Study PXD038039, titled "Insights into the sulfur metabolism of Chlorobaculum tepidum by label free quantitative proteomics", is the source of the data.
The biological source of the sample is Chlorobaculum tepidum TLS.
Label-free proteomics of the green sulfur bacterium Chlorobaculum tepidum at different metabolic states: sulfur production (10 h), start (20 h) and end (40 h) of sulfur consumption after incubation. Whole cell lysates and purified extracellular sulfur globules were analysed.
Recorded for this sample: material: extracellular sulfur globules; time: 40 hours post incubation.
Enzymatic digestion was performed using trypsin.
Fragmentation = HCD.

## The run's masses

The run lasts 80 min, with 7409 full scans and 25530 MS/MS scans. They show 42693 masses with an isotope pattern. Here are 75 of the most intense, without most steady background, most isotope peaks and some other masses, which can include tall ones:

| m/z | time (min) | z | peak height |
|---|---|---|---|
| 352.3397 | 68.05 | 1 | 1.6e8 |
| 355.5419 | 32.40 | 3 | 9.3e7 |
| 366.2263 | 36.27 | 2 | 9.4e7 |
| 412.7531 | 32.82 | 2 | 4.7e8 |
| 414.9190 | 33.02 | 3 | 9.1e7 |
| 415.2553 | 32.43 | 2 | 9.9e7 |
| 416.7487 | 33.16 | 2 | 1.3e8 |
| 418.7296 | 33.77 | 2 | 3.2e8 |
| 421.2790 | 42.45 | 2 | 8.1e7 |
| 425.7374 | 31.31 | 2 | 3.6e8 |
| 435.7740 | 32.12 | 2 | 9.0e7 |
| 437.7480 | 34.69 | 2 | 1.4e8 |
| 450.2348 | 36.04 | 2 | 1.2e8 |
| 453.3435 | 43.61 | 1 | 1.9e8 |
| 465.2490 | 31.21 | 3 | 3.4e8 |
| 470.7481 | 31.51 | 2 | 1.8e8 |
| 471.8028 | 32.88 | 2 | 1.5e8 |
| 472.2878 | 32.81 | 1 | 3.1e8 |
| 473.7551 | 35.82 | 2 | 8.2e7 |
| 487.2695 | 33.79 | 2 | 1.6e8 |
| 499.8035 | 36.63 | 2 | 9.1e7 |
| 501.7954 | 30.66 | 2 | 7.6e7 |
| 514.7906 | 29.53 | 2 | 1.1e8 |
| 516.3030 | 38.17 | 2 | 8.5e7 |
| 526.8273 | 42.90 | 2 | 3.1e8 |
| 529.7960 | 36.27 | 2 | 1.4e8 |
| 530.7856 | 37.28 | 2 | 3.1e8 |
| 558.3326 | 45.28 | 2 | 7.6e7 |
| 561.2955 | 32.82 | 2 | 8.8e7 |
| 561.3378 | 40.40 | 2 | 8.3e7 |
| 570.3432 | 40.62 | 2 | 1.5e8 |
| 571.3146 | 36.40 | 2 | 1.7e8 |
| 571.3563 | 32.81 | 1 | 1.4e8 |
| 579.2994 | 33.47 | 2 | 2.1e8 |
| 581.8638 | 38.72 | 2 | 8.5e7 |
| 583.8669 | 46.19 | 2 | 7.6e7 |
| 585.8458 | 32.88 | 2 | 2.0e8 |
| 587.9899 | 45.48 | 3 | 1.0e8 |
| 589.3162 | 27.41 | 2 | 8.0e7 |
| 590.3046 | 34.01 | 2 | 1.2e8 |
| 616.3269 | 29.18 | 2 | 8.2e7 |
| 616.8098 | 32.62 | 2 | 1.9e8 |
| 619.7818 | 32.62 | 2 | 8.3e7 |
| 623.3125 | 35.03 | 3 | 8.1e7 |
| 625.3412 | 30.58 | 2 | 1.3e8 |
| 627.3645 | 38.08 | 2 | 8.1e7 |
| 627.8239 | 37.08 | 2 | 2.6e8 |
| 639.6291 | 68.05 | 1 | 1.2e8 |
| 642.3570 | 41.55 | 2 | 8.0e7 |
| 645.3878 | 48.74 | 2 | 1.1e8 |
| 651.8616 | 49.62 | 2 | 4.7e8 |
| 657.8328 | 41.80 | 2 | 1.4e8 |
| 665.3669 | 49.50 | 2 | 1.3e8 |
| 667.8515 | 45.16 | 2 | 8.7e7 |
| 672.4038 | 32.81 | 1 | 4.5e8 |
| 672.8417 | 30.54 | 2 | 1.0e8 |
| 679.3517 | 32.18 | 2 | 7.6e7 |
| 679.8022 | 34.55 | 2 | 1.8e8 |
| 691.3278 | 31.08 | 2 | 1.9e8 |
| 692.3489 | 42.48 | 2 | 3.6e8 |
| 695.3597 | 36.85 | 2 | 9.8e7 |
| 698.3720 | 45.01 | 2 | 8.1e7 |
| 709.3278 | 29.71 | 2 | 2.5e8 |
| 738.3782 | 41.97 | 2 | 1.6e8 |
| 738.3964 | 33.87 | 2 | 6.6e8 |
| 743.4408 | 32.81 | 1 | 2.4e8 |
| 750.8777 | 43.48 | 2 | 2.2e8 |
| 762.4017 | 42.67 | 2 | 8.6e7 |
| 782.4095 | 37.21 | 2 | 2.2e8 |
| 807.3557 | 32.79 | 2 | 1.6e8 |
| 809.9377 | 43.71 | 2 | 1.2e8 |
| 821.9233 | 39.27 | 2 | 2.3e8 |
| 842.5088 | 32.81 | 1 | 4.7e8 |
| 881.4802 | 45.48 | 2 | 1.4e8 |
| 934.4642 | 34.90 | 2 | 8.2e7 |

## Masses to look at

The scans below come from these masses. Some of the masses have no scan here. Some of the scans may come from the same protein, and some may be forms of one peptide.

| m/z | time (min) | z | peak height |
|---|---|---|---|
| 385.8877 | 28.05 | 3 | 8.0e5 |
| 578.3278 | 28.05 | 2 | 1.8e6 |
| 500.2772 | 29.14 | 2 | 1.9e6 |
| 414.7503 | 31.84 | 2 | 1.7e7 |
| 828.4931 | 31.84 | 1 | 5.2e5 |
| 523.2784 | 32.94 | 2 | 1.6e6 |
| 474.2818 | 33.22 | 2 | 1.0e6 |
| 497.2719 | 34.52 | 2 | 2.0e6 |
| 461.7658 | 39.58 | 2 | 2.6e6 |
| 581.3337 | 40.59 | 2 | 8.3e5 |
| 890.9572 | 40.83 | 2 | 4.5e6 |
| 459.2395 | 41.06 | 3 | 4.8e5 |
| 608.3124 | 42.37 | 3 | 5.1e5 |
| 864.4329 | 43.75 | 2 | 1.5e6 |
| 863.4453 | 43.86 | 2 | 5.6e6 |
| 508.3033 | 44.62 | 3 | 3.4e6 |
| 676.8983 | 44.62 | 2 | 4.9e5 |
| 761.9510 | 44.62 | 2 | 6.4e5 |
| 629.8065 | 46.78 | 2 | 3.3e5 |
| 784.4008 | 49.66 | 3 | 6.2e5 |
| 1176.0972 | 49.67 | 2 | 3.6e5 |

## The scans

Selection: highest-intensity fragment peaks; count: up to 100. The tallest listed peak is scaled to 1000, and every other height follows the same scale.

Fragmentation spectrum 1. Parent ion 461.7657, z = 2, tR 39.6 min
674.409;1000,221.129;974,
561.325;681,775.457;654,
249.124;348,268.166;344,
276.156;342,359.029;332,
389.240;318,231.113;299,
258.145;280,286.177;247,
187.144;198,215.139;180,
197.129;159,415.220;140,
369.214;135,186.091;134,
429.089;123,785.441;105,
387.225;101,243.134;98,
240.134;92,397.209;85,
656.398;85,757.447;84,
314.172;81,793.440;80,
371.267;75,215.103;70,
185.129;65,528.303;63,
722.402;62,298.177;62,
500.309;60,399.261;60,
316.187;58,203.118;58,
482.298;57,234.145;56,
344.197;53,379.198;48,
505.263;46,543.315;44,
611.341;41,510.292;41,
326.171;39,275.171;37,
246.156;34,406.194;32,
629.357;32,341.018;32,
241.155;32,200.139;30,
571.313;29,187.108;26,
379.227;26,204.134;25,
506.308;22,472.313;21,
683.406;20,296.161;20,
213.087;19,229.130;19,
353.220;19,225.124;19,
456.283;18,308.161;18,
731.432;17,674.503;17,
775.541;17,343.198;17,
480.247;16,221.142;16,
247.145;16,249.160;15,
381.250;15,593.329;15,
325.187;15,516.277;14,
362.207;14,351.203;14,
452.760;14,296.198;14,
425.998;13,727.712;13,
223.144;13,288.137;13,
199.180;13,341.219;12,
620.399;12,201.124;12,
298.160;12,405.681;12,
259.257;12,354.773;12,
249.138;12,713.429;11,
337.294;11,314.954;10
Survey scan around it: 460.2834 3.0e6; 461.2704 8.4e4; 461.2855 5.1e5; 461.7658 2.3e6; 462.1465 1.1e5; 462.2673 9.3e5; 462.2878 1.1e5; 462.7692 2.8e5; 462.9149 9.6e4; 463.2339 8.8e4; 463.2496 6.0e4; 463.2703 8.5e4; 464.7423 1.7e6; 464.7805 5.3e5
Top candidate: FTLTALEK, probability 99%
Protein: Hydrogenase/sulfur reductase, gamma subunit (hydG-2, Q8KD07)
Peak labels:
m/z 185.129: internal AL
m/z 187.144: internal TL-CO
m/z 197.129: internal TL-H2O
m/z 215.139: internal TL
m/z 221.129: a2
m/z 225.124: internal LE-H2O
m/z 231.113: b2-H2O
m/z 243.134: internal LE
m/z 249.124: b2
m/z 258.145: y2-H2O
m/z 268.166: internal LTA-H2O
m/z 276.156: y2
m/z 286.177: internal LTA
m/z 296.161: internal ALE-H2O
m/z 298.177: internal TLT-H2O
m/z 314.172: internal ALE
m/z 316.187: internal TLT
m/z 344.197: b3-H2O
m/z 362.207: b3
m/z 379.227: y7-H2O^2
m/z 387.225: internal TLTA
m/z 389.240: y3
m/z 399.261: internal LTAL
m/z 415.220: internal TALE
m/z 452.760: prec-H2O^2
m/z 543.315: y5-H2O
m/z 561.325: y5
m/z 656.398: y6-H2O
m/z 674.409: y6
m/z 757.447: y7-H2O
m/z 775.457: y7

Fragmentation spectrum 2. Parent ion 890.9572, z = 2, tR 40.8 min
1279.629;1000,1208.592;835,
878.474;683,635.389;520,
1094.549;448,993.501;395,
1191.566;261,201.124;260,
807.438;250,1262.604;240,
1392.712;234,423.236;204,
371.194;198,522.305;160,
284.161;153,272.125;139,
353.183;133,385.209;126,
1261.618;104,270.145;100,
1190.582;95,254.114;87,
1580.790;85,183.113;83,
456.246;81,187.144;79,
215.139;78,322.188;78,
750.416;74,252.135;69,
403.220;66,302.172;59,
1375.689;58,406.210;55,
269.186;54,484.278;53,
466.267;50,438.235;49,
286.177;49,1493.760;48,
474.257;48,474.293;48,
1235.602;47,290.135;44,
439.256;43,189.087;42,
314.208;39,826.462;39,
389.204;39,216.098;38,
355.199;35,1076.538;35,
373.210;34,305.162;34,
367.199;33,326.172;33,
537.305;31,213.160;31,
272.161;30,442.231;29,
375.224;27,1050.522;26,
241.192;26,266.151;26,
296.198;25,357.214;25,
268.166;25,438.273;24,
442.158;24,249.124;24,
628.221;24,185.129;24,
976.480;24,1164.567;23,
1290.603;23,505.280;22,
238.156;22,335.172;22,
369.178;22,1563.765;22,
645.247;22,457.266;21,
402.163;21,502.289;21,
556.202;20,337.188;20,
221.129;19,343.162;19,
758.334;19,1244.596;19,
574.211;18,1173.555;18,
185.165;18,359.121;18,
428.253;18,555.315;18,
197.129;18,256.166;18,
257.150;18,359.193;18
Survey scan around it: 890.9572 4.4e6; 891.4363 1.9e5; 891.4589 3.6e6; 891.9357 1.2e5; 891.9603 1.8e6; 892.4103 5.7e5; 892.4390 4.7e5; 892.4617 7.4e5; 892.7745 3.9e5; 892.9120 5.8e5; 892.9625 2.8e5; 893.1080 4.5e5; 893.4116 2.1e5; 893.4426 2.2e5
Top candidate: VTSTLANTDAGDIVTFR, probability 99%
Protein: Hydrogenase/sulfur reductase, gamma subunit (hydG-2, Q8KD07)
Peak labels:
m/z 183.113: b2-H2O
m/z 185.129: internal LA
m/z 185.165: internal IV-CO
m/z 187.144: internal TL-CO
m/z 189.087: internal TS
m/z 197.129: internal TL-H2O
m/z 201.124: b2
m/z 213.160: internal IV
m/z 215.139: internal TL
m/z 216.098: internal NT
m/z 221.129: internal TF-CO
m/z 249.124: internal TF
m/z 268.166: internal TLA-H2O
m/z 270.145: b3-H2O
m/z 272.125: internal TST-H2O
m/z 284.161: internal STL-H2O
m/z 286.177: internal TLA
m/z 290.135: internal TST
m/z 296.198: internal IVT-H2O
m/z 302.172: internal STL
m/z 305.162: y2-NH3
m/z 314.208: internal IVT
m/z 322.188: y2
m/z 359.121: internal DAGD
m/z 371.194: b4-H2O
m/z 373.210: internal STLA
m/z 385.209: internal GDIV
m/z 389.204: b4
m/z 402.163: internal ANTD
m/z 403.220: internal TSTL
m/z 406.210: y3-NH3
m/z 423.236: y3
m/z 474.293: a5
m/z 484.278: b5-H2O
m/z 502.289: b5
m/z 505.280: y4-NH3
m/z 522.305: y4
m/z 555.315: b6-H2O
m/z 635.389: y5
m/z 750.416: y6
m/z 807.438: y7
m/z 878.474: y8
m/z 976.480: y9-NH3
m/z 993.501: y9
m/z 1076.538: y10-H2O
m/z 1094.549: y10
m/z 1190.582: y11-H2O
m/z 1191.566: y11-NH3
m/z 1208.592: y11
m/z 1261.618: y12-H2O
m/z 1262.604: y12-NH3
m/z 1279.629: y12
m/z 1375.689: y13-NH3
m/z 1392.712: y13
m/z 1493.760: y14
m/z 1563.765: y15-NH3
m/z 1580.790: y15

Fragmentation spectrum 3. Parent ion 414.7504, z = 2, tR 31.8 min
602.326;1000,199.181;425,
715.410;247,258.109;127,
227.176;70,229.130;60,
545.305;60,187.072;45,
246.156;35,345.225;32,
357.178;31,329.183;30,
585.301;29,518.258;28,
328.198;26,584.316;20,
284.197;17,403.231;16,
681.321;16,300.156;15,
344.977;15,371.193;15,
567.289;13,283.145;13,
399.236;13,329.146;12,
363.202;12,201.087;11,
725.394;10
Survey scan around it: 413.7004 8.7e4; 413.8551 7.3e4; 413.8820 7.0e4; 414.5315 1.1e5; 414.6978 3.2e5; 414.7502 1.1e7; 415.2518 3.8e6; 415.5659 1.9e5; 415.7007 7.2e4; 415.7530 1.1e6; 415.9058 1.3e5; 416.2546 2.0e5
Top candidate: LLGEAVAR, probability 99%
Protein: NAD-dependent epimerase/dehydratase family protein/3-beta hydroxysteroid dehydrogenase/isomerase family protein (CT1949, Q8KB45)
Peak labels:
m/z 187.072: internal GE
m/z 199.181: a2
m/z 201.087: internal EA
m/z 227.176: b2
m/z 229.130: y2-NH3
m/z 246.156: y2
m/z 258.109: internal GEA
m/z 284.197: b3
m/z 300.156: internal LGE
m/z 328.198: y3-NH3
m/z 345.225: y3
m/z 357.178: internal GEAV
m/z 371.193: internal LGEA
m/z 399.236: y4-NH3
m/z 545.305: y5
m/z 584.316: y6-H2O
m/z 585.301: y6-NH3
m/z 602.326: y6
m/z 715.410: y7

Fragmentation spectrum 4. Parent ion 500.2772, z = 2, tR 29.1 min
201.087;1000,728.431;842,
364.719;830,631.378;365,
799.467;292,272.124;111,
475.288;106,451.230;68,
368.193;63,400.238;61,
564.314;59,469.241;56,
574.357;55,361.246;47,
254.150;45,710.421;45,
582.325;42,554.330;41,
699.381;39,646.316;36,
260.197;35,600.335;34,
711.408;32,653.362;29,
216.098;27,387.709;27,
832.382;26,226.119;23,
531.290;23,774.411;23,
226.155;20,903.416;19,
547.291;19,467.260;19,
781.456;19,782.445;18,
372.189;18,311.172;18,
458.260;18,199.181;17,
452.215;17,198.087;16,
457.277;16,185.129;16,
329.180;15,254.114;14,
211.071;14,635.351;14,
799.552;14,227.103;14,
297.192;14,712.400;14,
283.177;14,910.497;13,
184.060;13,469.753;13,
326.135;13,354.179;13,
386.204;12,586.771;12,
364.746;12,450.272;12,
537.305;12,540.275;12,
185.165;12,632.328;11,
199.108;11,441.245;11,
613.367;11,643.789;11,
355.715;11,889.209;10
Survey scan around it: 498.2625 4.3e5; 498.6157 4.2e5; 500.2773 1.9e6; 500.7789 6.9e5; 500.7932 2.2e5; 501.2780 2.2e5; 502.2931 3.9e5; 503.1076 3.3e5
Top candidate: AEAPGVNTLK, probability 99%
Protein: Hydrogenase/sulfur reductase, gamma subunit (hydG-2, Q8KD07)
Peak labels:
m/z 198.087: internal NT-H2O
m/z 201.087: b2
m/z 216.098: internal NT
m/z 226.119: internal APG
m/z 254.114: b3-H2O
m/z 254.150: internal PGV
m/z 260.197: y2
m/z 272.124: b3
m/z 311.172: internal NTL-H2O
m/z 329.180: internal NTL
m/z 355.715: y7-H2O^2
m/z 361.246: y3
m/z 364.719: y7^2
m/z 368.193: internal PGVN
m/z 372.189: internal GVNT
m/z 400.238: y8^2
m/z 457.277: y4-H2O
m/z 458.260: y4-NH3
m/z 469.241: internal PGVNT
m/z 475.288: y4
m/z 574.357: y5
m/z 582.325: internal PGVNTL
m/z 613.367: y6-H2O
m/z 631.378: y6
m/z 710.421: y7-H2O
m/z 711.408: y7-NH3
m/z 728.431: y7
m/z 781.456: y8-H2O
m/z 782.445: y8-NH3
m/z 799.467: y8
m/z 910.497: y9-H2O

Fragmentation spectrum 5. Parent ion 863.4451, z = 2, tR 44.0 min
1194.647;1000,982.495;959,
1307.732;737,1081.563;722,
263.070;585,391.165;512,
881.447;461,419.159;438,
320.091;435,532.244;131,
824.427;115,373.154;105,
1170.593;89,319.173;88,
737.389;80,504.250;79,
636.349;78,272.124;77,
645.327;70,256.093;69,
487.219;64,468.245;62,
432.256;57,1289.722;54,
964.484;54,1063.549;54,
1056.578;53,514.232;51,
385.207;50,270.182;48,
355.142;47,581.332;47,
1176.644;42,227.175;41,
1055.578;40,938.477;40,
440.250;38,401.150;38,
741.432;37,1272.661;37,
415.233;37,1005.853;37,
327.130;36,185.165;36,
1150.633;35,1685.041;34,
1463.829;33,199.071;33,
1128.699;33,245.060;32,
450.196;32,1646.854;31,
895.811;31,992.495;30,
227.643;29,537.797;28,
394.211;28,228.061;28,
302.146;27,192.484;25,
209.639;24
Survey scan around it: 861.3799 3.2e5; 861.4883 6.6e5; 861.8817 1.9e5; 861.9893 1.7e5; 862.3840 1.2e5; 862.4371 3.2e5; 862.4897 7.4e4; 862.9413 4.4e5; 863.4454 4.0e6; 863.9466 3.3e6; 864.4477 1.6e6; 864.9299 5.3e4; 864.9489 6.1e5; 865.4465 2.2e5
Top candidate: M(ox)DGVILVTGSTGFIGSR, probability 99%
Protein: NAD-dependent epimerase/dehydratase family protein/3-beta hydroxysteroid dehydrogenase/isomerase family protein (CT1949, Q8KB45)
Peak labels:
m/z 199.071: b2-CH4SO
m/z 227.175: internal IL
m/z 245.060: b2-H2O
m/z 256.093: b3-CH4SO
m/z 263.070: b2
m/z 270.182: internal GVI
m/z 272.124: internal DGV
m/z 302.146: y3-NH3
m/z 319.173: y3
m/z 320.091: b3
m/z 385.207: internal DGVI
m/z 391.165: a4
m/z 401.150: b4-H2O
m/z 415.233: y4-NH3
m/z 419.159: b4
m/z 432.256: y4
m/z 468.245: b5-CH4SO
m/z 504.250: a5
m/z 514.232: b5-H2O
m/z 532.244: b5
m/z 581.332: b6-CH4SO
m/z 636.349: y6
m/z 645.327: b6
m/z 737.389: y7
m/z 824.427: y8
m/z 881.447: y9
m/z 964.484: y10-H2O
m/z 982.495: y10
m/z 1063.549: y11-H2O
m/z 1081.563: y11
m/z 1176.644: y12-H2O
m/z 1194.647: y12
m/z 1289.722: y13-H2O
m/z 1307.732: y13
m/z 1463.829: y15

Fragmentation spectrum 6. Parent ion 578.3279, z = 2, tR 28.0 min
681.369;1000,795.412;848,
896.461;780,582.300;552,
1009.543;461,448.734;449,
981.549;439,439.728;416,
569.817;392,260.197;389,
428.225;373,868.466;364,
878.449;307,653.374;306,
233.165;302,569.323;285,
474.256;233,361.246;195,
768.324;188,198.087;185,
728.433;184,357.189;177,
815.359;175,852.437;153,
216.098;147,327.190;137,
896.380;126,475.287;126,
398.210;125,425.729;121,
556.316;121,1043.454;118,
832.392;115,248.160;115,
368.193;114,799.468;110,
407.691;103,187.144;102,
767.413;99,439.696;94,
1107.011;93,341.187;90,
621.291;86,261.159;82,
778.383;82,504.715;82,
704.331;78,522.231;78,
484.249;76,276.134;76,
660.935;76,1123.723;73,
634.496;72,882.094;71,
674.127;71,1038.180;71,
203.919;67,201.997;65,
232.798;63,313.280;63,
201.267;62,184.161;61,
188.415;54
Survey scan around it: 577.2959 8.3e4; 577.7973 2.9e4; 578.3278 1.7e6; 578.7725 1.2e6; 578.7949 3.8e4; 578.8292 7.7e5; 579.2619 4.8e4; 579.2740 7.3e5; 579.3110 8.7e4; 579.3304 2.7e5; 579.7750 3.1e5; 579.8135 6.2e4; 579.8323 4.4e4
Relative to scan 4, this peptide measures about 156.10 Da heavier. Recurring here: scan 4's y2, y3, y4, y7 and y8. Shifted by that mass: that scan's b2 to 357.189 (b3 here), b3 to 428.225 (b4 here).
Top candidate: RAEAPGVNTLK, probability 99%
Protein: Hydrogenase/sulfur reductase, gamma subunit (hydG-2, Q8KD07)
Peak labels:
m/z 198.087: internal NT-H2O
m/z 216.098: internal NT
m/z 260.197: y2
m/z 341.187: b7^2
m/z 357.189: b3
m/z 361.246: y3
m/z 368.193: internal PGVN
m/z 398.210: b8^2
m/z 428.225: b4
m/z 439.728: b9-H2O^2
m/z 448.734: b9^2
m/z 475.287: y4
m/z 569.323: prec-H2O^2
m/z 569.817: prec-NH3^2
m/z 582.300: b6
m/z 653.374: a7
m/z 681.369: b7
m/z 728.433: y7
m/z 767.413: a8
m/z 778.383: b8-NH3
m/z 795.412: b8
m/z 799.468: y8
m/z 868.466: a9
m/z 878.449: b9-H2O
m/z 896.461: b9
m/z 981.549: a10
m/z 1009.543: b10
Apparently also in the isolation window: IFQM(ox)M(ox)PETK (2+, m/z 578.77): y2 248.160, b2 261.159, y4 474.256, y5 621.291, y6 768.324, y8 1043.454

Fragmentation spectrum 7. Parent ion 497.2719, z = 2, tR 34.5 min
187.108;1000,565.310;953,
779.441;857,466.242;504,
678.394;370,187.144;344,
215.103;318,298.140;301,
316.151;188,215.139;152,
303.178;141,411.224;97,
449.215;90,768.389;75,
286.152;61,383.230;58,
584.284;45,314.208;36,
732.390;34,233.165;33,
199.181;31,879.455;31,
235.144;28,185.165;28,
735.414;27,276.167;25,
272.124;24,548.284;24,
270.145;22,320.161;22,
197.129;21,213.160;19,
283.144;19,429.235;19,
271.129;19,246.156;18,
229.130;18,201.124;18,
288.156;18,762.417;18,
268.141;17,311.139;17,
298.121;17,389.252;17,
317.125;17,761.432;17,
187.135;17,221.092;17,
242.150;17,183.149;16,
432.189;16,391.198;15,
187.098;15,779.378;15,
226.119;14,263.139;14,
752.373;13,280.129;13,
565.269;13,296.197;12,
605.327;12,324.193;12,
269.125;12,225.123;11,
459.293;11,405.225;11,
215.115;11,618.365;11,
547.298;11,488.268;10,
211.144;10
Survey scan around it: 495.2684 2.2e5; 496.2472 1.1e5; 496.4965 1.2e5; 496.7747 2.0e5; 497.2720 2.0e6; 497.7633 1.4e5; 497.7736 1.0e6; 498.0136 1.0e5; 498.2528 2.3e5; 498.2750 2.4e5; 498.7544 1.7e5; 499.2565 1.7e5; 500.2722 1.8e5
Top candidate: DVTIVYGAR, probability 99%
Protein: Hydrogenase/sulfur reductase, gamma subunit (hydG-2, Q8KD07)
Peak labels:
m/z 185.165: internal IV-CO
m/z 187.108: a2
m/z 187.144: internal TI-CO
m/z 197.129: internal TI-H2O
m/z 201.124: internal VT
m/z 213.160: internal IV
m/z 215.103: b2
m/z 215.139: internal TI
m/z 221.092: internal YG
m/z 229.130: y2-NH3
m/z 235.144: internal VY-CO
m/z 246.156: y2
m/z 263.139: internal VY
m/z 286.152: y3-NH3
m/z 288.156: a3
m/z 296.197: internal VTI-H2O
m/z 298.140: b3-H2O
m/z 303.178: y3
m/z 314.208: internal VTI
m/z 316.151: b3
m/z 320.161: internal VYG
m/z 391.198: internal VYGA
m/z 411.224: b4-H2O
m/z 429.235: b4
m/z 449.215: y4-NH3
m/z 466.242: y4
m/z 488.268: prec-H2O^2
m/z 548.284: y5-NH3
m/z 565.310: y5
m/z 678.394: y6
m/z 761.432: y7-H2O
m/z 762.417: y7-NH3
m/z 779.441: y7

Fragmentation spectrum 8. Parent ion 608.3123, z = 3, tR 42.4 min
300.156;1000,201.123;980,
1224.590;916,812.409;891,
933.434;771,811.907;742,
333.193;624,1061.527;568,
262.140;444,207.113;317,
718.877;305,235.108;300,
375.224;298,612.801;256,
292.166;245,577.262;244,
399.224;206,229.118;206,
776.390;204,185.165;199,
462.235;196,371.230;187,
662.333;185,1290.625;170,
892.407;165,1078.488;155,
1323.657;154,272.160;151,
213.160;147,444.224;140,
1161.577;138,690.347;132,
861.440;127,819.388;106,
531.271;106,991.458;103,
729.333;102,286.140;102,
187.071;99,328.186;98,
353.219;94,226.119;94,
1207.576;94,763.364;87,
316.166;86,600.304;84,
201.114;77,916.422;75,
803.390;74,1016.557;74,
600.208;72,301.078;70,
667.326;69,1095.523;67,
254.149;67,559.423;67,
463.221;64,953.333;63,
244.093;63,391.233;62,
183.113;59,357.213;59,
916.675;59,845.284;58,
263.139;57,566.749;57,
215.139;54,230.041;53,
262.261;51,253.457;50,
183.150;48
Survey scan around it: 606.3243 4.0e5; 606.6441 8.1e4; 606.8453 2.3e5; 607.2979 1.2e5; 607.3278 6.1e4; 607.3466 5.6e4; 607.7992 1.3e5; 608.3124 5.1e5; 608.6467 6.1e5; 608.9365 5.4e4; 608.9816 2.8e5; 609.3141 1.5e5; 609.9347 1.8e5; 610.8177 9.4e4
Top candidate: TVADLVYKNELDEWK, probability 99%
Protein: Hydrogenase/sulfur reductase, gamma subunit (hydG-2, Q8KD07)
Peak labels:
m/z 183.113: b2-H2O
m/z 185.165: internal LV-CO
m/z 187.071: internal AD
m/z 201.123: b2
m/z 213.160: internal LV
m/z 229.118: internal DL
m/z 244.093: internal NE
m/z 254.149: b3-H2O
m/z 263.139: internal VY
m/z 272.160: b3
m/z 286.140: internal VAD
m/z 292.166: internal YK
m/z 300.156: internal ADL
m/z 316.166: y2-NH3
m/z 328.186: internal DLV
m/z 333.193: y2
m/z 391.233: internal VYK
m/z 399.224: internal VADL
m/z 444.224: y3-H2O
m/z 462.235: y3
m/z 531.271: y8^2
m/z 577.262: y4
m/z 612.801: y9^2
m/z 662.333: y10^2
m/z 690.347: y5
m/z 718.877: y11^2
m/z 776.390: y12^2
m/z 803.390: y13-NH3^2
m/z 811.907: y13^2
m/z 812.409: y13^2 M+1
m/z 819.388: y6
m/z 861.440: y14^2
m/z 933.434: y7
m/z 1061.527: y8
m/z 1224.590: y9
m/z 1323.657: y10

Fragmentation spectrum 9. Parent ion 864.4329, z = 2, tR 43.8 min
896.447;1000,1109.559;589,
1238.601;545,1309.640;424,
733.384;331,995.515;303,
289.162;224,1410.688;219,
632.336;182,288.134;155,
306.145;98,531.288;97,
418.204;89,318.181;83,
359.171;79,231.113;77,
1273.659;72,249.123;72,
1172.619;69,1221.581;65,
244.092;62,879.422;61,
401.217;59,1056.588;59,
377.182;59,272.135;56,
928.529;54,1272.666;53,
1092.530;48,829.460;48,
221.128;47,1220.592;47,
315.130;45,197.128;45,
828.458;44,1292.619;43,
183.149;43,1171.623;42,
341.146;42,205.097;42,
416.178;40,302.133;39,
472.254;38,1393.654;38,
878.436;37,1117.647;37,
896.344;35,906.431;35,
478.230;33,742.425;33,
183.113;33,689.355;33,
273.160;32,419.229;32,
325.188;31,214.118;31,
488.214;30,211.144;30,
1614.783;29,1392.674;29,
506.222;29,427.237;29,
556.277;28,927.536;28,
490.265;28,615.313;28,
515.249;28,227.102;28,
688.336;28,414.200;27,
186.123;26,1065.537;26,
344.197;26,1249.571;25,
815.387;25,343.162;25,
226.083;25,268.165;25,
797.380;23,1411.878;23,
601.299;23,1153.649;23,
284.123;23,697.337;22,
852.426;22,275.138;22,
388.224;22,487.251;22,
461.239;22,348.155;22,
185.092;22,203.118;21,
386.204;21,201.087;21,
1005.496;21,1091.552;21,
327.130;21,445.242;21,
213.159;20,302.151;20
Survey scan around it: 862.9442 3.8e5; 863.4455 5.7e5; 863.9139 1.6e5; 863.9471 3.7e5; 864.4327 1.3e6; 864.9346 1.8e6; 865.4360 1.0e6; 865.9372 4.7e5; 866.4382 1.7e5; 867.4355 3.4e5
Top candidate: LGFTAENVYTTLENR, probability 99%
Protein: Hydrogenase/sulfur reductase, gamma subunit (hydG-2, Q8KD07)
Peak labels:
m/z 186.123: internal NV-CO
m/z 201.087: internal AE
m/z 205.097: internal GF
m/z 214.118: internal NV
m/z 221.128: internal FT-CO
m/z 226.083: internal EN-H2O
m/z 231.113: internal FT-H2O
m/z 244.092: internal EN
m/z 249.123: internal FT
m/z 272.135: y2-NH3
m/z 284.123: internal TAE-H2O
m/z 288.134: internal GFT-H2O
m/z 289.162: y2
m/z 302.133: internal TAE
m/z 306.145: internal GFT
m/z 315.130: internal AEN
m/z 318.181: b3
m/z 343.162: internal ENV
m/z 377.182: internal NVY
m/z 401.217: b4-H2O
m/z 414.200: internal AENV
m/z 416.178: internal TAEN
m/z 418.204: y3
m/z 419.229: b4
m/z 472.254: b5-H2O
m/z 478.230: internal NVYT
m/z 490.265: b5
m/z 506.222: internal ENVY
m/z 531.288: y4
m/z 601.299: b6-H2O
m/z 615.313: y5-NH3
m/z 632.336: y5
m/z 697.337: y12-NH3^2
m/z 733.384: y6
m/z 815.387: b8-NH3
m/z 878.436: y7-H2O
m/z 879.422: y7-NH3
m/z 896.447: y7
m/z 995.515: y8
m/z 1091.552: y9-H2O
m/z 1092.530: y9-NH3
m/z 1109.559: y9
m/z 1220.592: y10-H2O
m/z 1221.581: y10-NH3
m/z 1238.601: y10
m/z 1292.619: y11-NH3
m/z 1309.640: y11
m/z 1392.674: y12-H2O
m/z 1393.654: y12-NH3
m/z 1410.688: y12
m/z 1614.783: y14

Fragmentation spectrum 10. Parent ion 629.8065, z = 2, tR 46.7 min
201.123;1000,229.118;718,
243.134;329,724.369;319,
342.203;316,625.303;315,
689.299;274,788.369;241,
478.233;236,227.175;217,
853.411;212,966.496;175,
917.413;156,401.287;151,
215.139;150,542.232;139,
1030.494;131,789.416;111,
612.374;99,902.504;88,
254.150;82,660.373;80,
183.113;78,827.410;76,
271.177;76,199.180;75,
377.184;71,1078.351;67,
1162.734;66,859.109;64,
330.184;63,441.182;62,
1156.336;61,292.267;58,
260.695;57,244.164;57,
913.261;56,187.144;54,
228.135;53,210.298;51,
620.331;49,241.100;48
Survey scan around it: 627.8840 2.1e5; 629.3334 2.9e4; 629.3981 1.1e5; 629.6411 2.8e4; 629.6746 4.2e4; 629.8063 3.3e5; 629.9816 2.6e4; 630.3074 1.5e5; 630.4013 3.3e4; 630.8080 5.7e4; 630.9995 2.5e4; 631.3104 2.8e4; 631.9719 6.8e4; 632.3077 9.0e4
Top candidate: DILEVFTM(ox)M(ox)K, probability 99%
Protein: NAD-dependent epimerase/dehydratase family protein/3-beta hydroxysteroid dehydrogenase/isomerase family protein (CT1949, Q8KB45)
Peak labels:
m/z 199.180: internal IL-CO
m/z 201.123: a2
m/z 215.139: internal LE-CO
m/z 227.175: internal IL
m/z 229.118: b2
m/z 243.134: internal LE
m/z 342.203: b3
m/z 377.184: y3-CH4SO
m/z 441.182: y3
m/z 478.233: y4-CH4SO
m/z 542.232: y4
m/z 625.303: y5-CH4SO
m/z 689.299: y5
m/z 724.369: y6-CH4SO
m/z 788.369: y6
m/z 853.411: y7-CH4SO
m/z 917.413: y7
m/z 966.496: y8-CH4SO
m/z 1030.494: y8

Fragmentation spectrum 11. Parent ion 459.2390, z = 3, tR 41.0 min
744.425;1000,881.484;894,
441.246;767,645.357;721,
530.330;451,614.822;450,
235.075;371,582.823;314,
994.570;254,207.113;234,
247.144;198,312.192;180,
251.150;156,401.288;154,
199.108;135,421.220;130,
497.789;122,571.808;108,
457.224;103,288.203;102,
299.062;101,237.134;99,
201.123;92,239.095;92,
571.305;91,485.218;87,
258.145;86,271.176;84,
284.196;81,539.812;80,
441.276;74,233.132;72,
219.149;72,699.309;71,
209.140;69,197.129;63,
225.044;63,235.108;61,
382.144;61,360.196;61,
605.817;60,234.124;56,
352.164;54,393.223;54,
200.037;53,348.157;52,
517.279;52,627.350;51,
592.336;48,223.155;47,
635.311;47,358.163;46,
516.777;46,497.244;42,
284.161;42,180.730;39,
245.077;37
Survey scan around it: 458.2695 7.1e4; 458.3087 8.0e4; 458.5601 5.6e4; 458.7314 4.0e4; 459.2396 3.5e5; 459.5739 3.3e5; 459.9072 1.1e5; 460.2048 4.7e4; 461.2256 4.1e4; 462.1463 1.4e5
Top candidate: FSM(ox)IHVDELIR, probability 99%
Protein: NAD-dependent epimerase/dehydratase family protein/3-beta hydroxysteroid dehydrogenase/isomerase family protein (CT1949, Q8KB45)
Peak labels:
m/z 207.113: a2
m/z 209.140: internal HV-CO
m/z 223.155: internal IH-CO
m/z 235.075: internal SM(ox)
m/z 235.108: b2
m/z 237.134: internal HV
m/z 245.077: internal DE
m/z 251.150: internal IH
m/z 271.176: y2-NH3
m/z 288.203: y2
m/z 348.157: internal SM(ox)I
m/z 352.164: internal HVD
m/z 358.163: internal DEL
m/z 382.144: b3
m/z 401.288: y3
m/z 441.246: y7^2
m/z 485.218: internal SM(ox)IH
m/z 497.789: y8^2
m/z 530.330: y4
m/z 571.305: y9^2
m/z 571.808: y9^2 M+1
m/z 582.823: y10-CH4SO^2
m/z 605.817: y10-H2O^2
m/z 614.822: y10^2
m/z 627.350: y5-H2O
m/z 645.357: y5
m/z 744.425: y6
m/z 881.484: y7
m/z 994.570: y8

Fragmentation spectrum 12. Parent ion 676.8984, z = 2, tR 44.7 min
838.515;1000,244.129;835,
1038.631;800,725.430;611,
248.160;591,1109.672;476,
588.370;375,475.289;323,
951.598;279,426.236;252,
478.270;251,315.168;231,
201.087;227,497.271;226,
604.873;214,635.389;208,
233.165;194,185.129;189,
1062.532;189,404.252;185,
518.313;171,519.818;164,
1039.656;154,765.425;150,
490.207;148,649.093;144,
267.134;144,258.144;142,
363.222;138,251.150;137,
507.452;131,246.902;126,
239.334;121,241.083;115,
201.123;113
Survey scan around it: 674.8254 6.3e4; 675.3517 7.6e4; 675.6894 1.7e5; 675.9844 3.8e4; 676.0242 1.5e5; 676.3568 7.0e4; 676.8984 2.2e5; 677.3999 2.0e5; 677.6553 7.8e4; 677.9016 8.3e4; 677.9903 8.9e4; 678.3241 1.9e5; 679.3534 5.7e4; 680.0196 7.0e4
Top candidate: SGVASIIHLAGVTK, probability 99%
Protein: NAD-dependent epimerase/dehydratase family protein/3-beta hydroxysteroid dehydrogenase/isomerase family protein (CT1949, Q8KB45)
Peak labels:
m/z 185.129: internal LA
m/z 201.123: internal SI
m/z 244.129: b3
m/z 248.160: y2
m/z 251.150: internal IH
m/z 258.144: internal VAS
m/z 315.168: b4
m/z 363.222: y7^2
m/z 404.252: y4
m/z 475.289: y5
m/z 497.271: b6-H2O
m/z 519.818: y10^2
m/z 588.370: y6
m/z 604.873: y12^2
m/z 725.430: y7
m/z 765.425: b8
m/z 838.515: y8
m/z 951.598: y9
m/z 1038.631: y10
m/z 1109.672: y11

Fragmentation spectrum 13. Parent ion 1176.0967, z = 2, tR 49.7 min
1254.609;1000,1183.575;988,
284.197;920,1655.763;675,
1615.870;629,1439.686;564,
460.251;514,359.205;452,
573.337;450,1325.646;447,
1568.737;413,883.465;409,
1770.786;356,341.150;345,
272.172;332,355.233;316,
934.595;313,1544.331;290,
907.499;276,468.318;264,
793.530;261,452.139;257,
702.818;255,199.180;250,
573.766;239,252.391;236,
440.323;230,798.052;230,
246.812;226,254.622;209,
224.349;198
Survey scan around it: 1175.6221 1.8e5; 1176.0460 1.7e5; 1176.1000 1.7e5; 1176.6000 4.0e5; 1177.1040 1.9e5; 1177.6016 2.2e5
Top candidate: GILLALDSENAAGQDYFITSPR, probability 98%
Protein: NAD-dependent epimerase/dehydratase family protein/3-beta hydroxysteroid dehydrogenase/isomerase family protein (CT1949, Q8KB45)
Peak labels:
m/z 272.172: y2
m/z 284.197: b3
m/z 359.205: y3
m/z 440.323: a5
m/z 460.251: y4
m/z 468.318: b5
m/z 573.337: y5
m/z 883.465: y7
m/z 1183.575: y10
m/z 1254.609: y11
m/z 1325.646: y12
m/z 1439.686: y13
m/z 1568.737: y14
m/z 1655.763: y15
m/z 1770.786: y16

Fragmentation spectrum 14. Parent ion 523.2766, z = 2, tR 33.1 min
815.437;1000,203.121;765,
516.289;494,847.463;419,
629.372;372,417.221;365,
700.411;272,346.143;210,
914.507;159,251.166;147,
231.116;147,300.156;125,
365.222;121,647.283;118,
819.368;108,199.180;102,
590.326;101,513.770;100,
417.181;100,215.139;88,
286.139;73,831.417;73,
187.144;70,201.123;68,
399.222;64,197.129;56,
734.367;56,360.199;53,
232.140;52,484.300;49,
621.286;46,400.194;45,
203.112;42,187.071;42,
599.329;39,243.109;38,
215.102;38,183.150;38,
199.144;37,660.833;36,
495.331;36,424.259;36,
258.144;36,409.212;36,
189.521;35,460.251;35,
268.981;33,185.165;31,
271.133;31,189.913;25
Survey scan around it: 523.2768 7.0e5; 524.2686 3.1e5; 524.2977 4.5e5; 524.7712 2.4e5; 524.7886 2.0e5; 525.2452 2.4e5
Top candidate: MVDALVGQGR, probability 99%
Protein: NAD-dependent epimerase/dehydratase family protein/3-beta hydroxysteroid dehydrogenase/isomerase family protein (CT1949, Q8KB45)
Peak labels:
m/z 187.071: internal DA
m/z 203.121: a2
m/z 215.102: internal VD
m/z 231.116: b2
m/z 232.140: y2
m/z 243.109: internal GQG
m/z 286.139: internal VDA
m/z 300.156: internal DAL
m/z 346.143: b3
m/z 360.199: y3
m/z 399.222: internal VDAL
m/z 400.194: y4-NH3
m/z 417.181: b4
m/z 417.221: y4
m/z 516.289: y5
m/z 629.372: y6
m/z 700.411: y7
m/z 815.437: y8
m/z 914.507: y9

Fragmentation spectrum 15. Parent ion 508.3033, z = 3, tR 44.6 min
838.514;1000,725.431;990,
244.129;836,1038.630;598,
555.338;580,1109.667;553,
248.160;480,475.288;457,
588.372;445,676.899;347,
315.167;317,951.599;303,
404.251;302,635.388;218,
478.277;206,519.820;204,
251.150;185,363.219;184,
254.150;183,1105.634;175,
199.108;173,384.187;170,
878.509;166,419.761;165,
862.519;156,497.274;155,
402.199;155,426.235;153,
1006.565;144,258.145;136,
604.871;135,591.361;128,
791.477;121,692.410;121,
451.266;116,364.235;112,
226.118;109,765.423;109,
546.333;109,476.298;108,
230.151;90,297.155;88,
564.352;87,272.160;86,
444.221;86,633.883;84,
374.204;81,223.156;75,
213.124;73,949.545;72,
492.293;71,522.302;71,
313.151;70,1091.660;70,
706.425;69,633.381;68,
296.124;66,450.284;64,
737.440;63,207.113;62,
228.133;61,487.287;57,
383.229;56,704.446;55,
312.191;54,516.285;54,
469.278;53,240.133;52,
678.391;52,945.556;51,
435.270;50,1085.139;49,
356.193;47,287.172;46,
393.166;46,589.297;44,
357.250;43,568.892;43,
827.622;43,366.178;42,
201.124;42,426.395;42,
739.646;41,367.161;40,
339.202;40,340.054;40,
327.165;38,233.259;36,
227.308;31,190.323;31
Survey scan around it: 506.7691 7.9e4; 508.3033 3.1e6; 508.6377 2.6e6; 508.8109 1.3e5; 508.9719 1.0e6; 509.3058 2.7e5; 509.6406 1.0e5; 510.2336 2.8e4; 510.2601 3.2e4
Relative to scan 12, the neutral mass is about 170.11 Da heavier. The two peak together, so the shorter may have broken off the longer in the ion source. Shared peaks include scan 12's y7, y7^2, y8, y9, y10, y10^2, y11 and y12^2.
Top candidate: AVSGVASIIHLAGVTK, probability 99%
Protein: NAD-dependent epimerase/dehydratase family protein/3-beta hydroxysteroid dehydrogenase/isomerase family protein (CT1949, Q8KB45)
Peak labels:
m/z 201.124: internal SI
m/z 223.156: internal IH-CO
m/z 226.118: internal VSG-H2O
m/z 228.133: internal GVA
m/z 230.151: a3
m/z 240.133: b3-H2O
m/z 244.129: internal VSG
m/z 248.160: y2
m/z 251.150: internal IH
m/z 254.150: internal ASI-H2O
m/z 258.145: b3
m/z 272.160: internal ASI
m/z 287.172: a4
m/z 297.155: b4-H2O
m/z 315.167: b4
m/z 363.219: y7^2
m/z 364.235: internal IIH
m/z 404.251: y4
m/z 419.761: y8^2
m/z 435.270: internal IHLA
m/z 451.266: internal SIIH
m/z 475.288: y5
m/z 519.820: y10^2
m/z 546.333: y11-H2O^2
m/z 555.338: y11^2
m/z 588.372: y6
m/z 604.871: y12^2
m/z 633.381: y13^2
m/z 633.883: y13^2 M+1
m/z 676.899: y14^2
m/z 725.431: y7
m/z 838.514: y8
m/z 951.599: y9
m/z 1038.630: y10
m/z 1091.660: y11-H2O
m/z 1109.667: y11

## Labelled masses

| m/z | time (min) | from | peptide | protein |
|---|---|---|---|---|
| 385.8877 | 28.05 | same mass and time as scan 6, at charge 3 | RAEAPGVNTLK | hydG-2 |
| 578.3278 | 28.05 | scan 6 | RAEAPGVNTLK | hydG-2 |
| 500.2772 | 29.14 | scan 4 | AEAPGVNTLK | hydG-2 |
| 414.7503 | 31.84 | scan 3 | LLGEAVAR | NAD-dependent epimerase/dehydratase family protein/3-beta hydroxysteroid dehydrogenase/isomerase family protein (Q8KB45) |
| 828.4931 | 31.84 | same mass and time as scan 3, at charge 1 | LLGEAVAR | NAD-dependent epimerase/dehydratase family protein/3-beta hydroxysteroid dehydrogenase/isomerase family protein (Q8KB45) |
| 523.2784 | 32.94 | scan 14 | MVDALVGQGR | NAD-dependent epimerase/dehydratase family protein/3-beta hydroxysteroid dehydrogenase/isomerase family protein (Q8KB45) |
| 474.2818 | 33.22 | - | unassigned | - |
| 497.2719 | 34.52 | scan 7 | DVTIVYGAR | hydG-2 |
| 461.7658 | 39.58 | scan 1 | FTLTALEK | hydG-2 |
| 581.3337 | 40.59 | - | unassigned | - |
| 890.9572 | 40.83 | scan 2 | VTSTLANTDAGDIVTFR | hydG-2 |
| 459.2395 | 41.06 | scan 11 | FSM(ox)IHVDELIR | NAD-dependent epimerase/dehydratase family protein/3-beta hydroxysteroid dehydrogenase/isomerase family protein (Q8KB45) |
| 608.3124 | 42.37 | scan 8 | TVADLVYKNELDEWK | hydG-2 |
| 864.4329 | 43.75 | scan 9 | LGFTAENVYTTLENR | hydG-2 |
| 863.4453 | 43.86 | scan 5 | M(ox)DGVILVTGSTGFIGSR | NAD-dependent epimerase/dehydratase family protein/3-beta hydroxysteroid dehydrogenase/isomerase family protein (Q8KB45) |
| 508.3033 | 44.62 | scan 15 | AVSGVASIIHLAGVTK | NAD-dependent epimerase/dehydratase family protein/3-beta hydroxysteroid dehydrogenase/isomerase family protein (Q8KB45) |
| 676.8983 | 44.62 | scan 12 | SGVASIIHLAGVTK | NAD-dependent epimerase/dehydratase family protein/3-beta hydroxysteroid dehydrogenase/isomerase family protein (Q8KB45) |
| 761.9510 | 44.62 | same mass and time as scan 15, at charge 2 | AVSGVASIIHLAGVTK | NAD-dependent epimerase/dehydratase family protein/3-beta hydroxysteroid dehydrogenase/isomerase family protein (Q8KB45) |
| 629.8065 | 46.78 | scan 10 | DILEVFTM(ox)M(ox)K | NAD-dependent epimerase/dehydratase family protein/3-beta hydroxysteroid dehydrogenase/isomerase family protein (Q8KB45) |
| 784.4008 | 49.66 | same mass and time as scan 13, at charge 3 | GILLALDSENAAGQDYFITSPR | NAD-dependent epimerase/dehydratase family protein/3-beta hydroxysteroid dehydrogenase/isomerase family protein (Q8KB45) |
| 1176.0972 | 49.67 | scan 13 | GILLALDSENAAGQDYFITSPR | NAD-dependent epimerase/dehydratase family protein/3-beta hydroxysteroid dehydrogenase/isomerase family protein (Q8KB45) |

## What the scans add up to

- Scans 1, 2, 4, 6, 7, 8 and 9: 7 peptides of Hydrogenase/sulfur reductase, gamma subunit (hydG-2, Q8KD07). These scans cover residues 14-24, 80-96, 141-164 and 218-240 of its 278 residues.
- Scans 3, 5, 10, 11, 12, 13, 14 and 15: 8 peptides of NAD-dependent epimerase/dehydratase family protein/3-beta hydroxysteroid dehydrogenase/isomerase family protein (CT1949, Q8KB45). These scans cover residues 3-29, 67-82, 150-157, 180-189 and 204-236 of its 335 residues.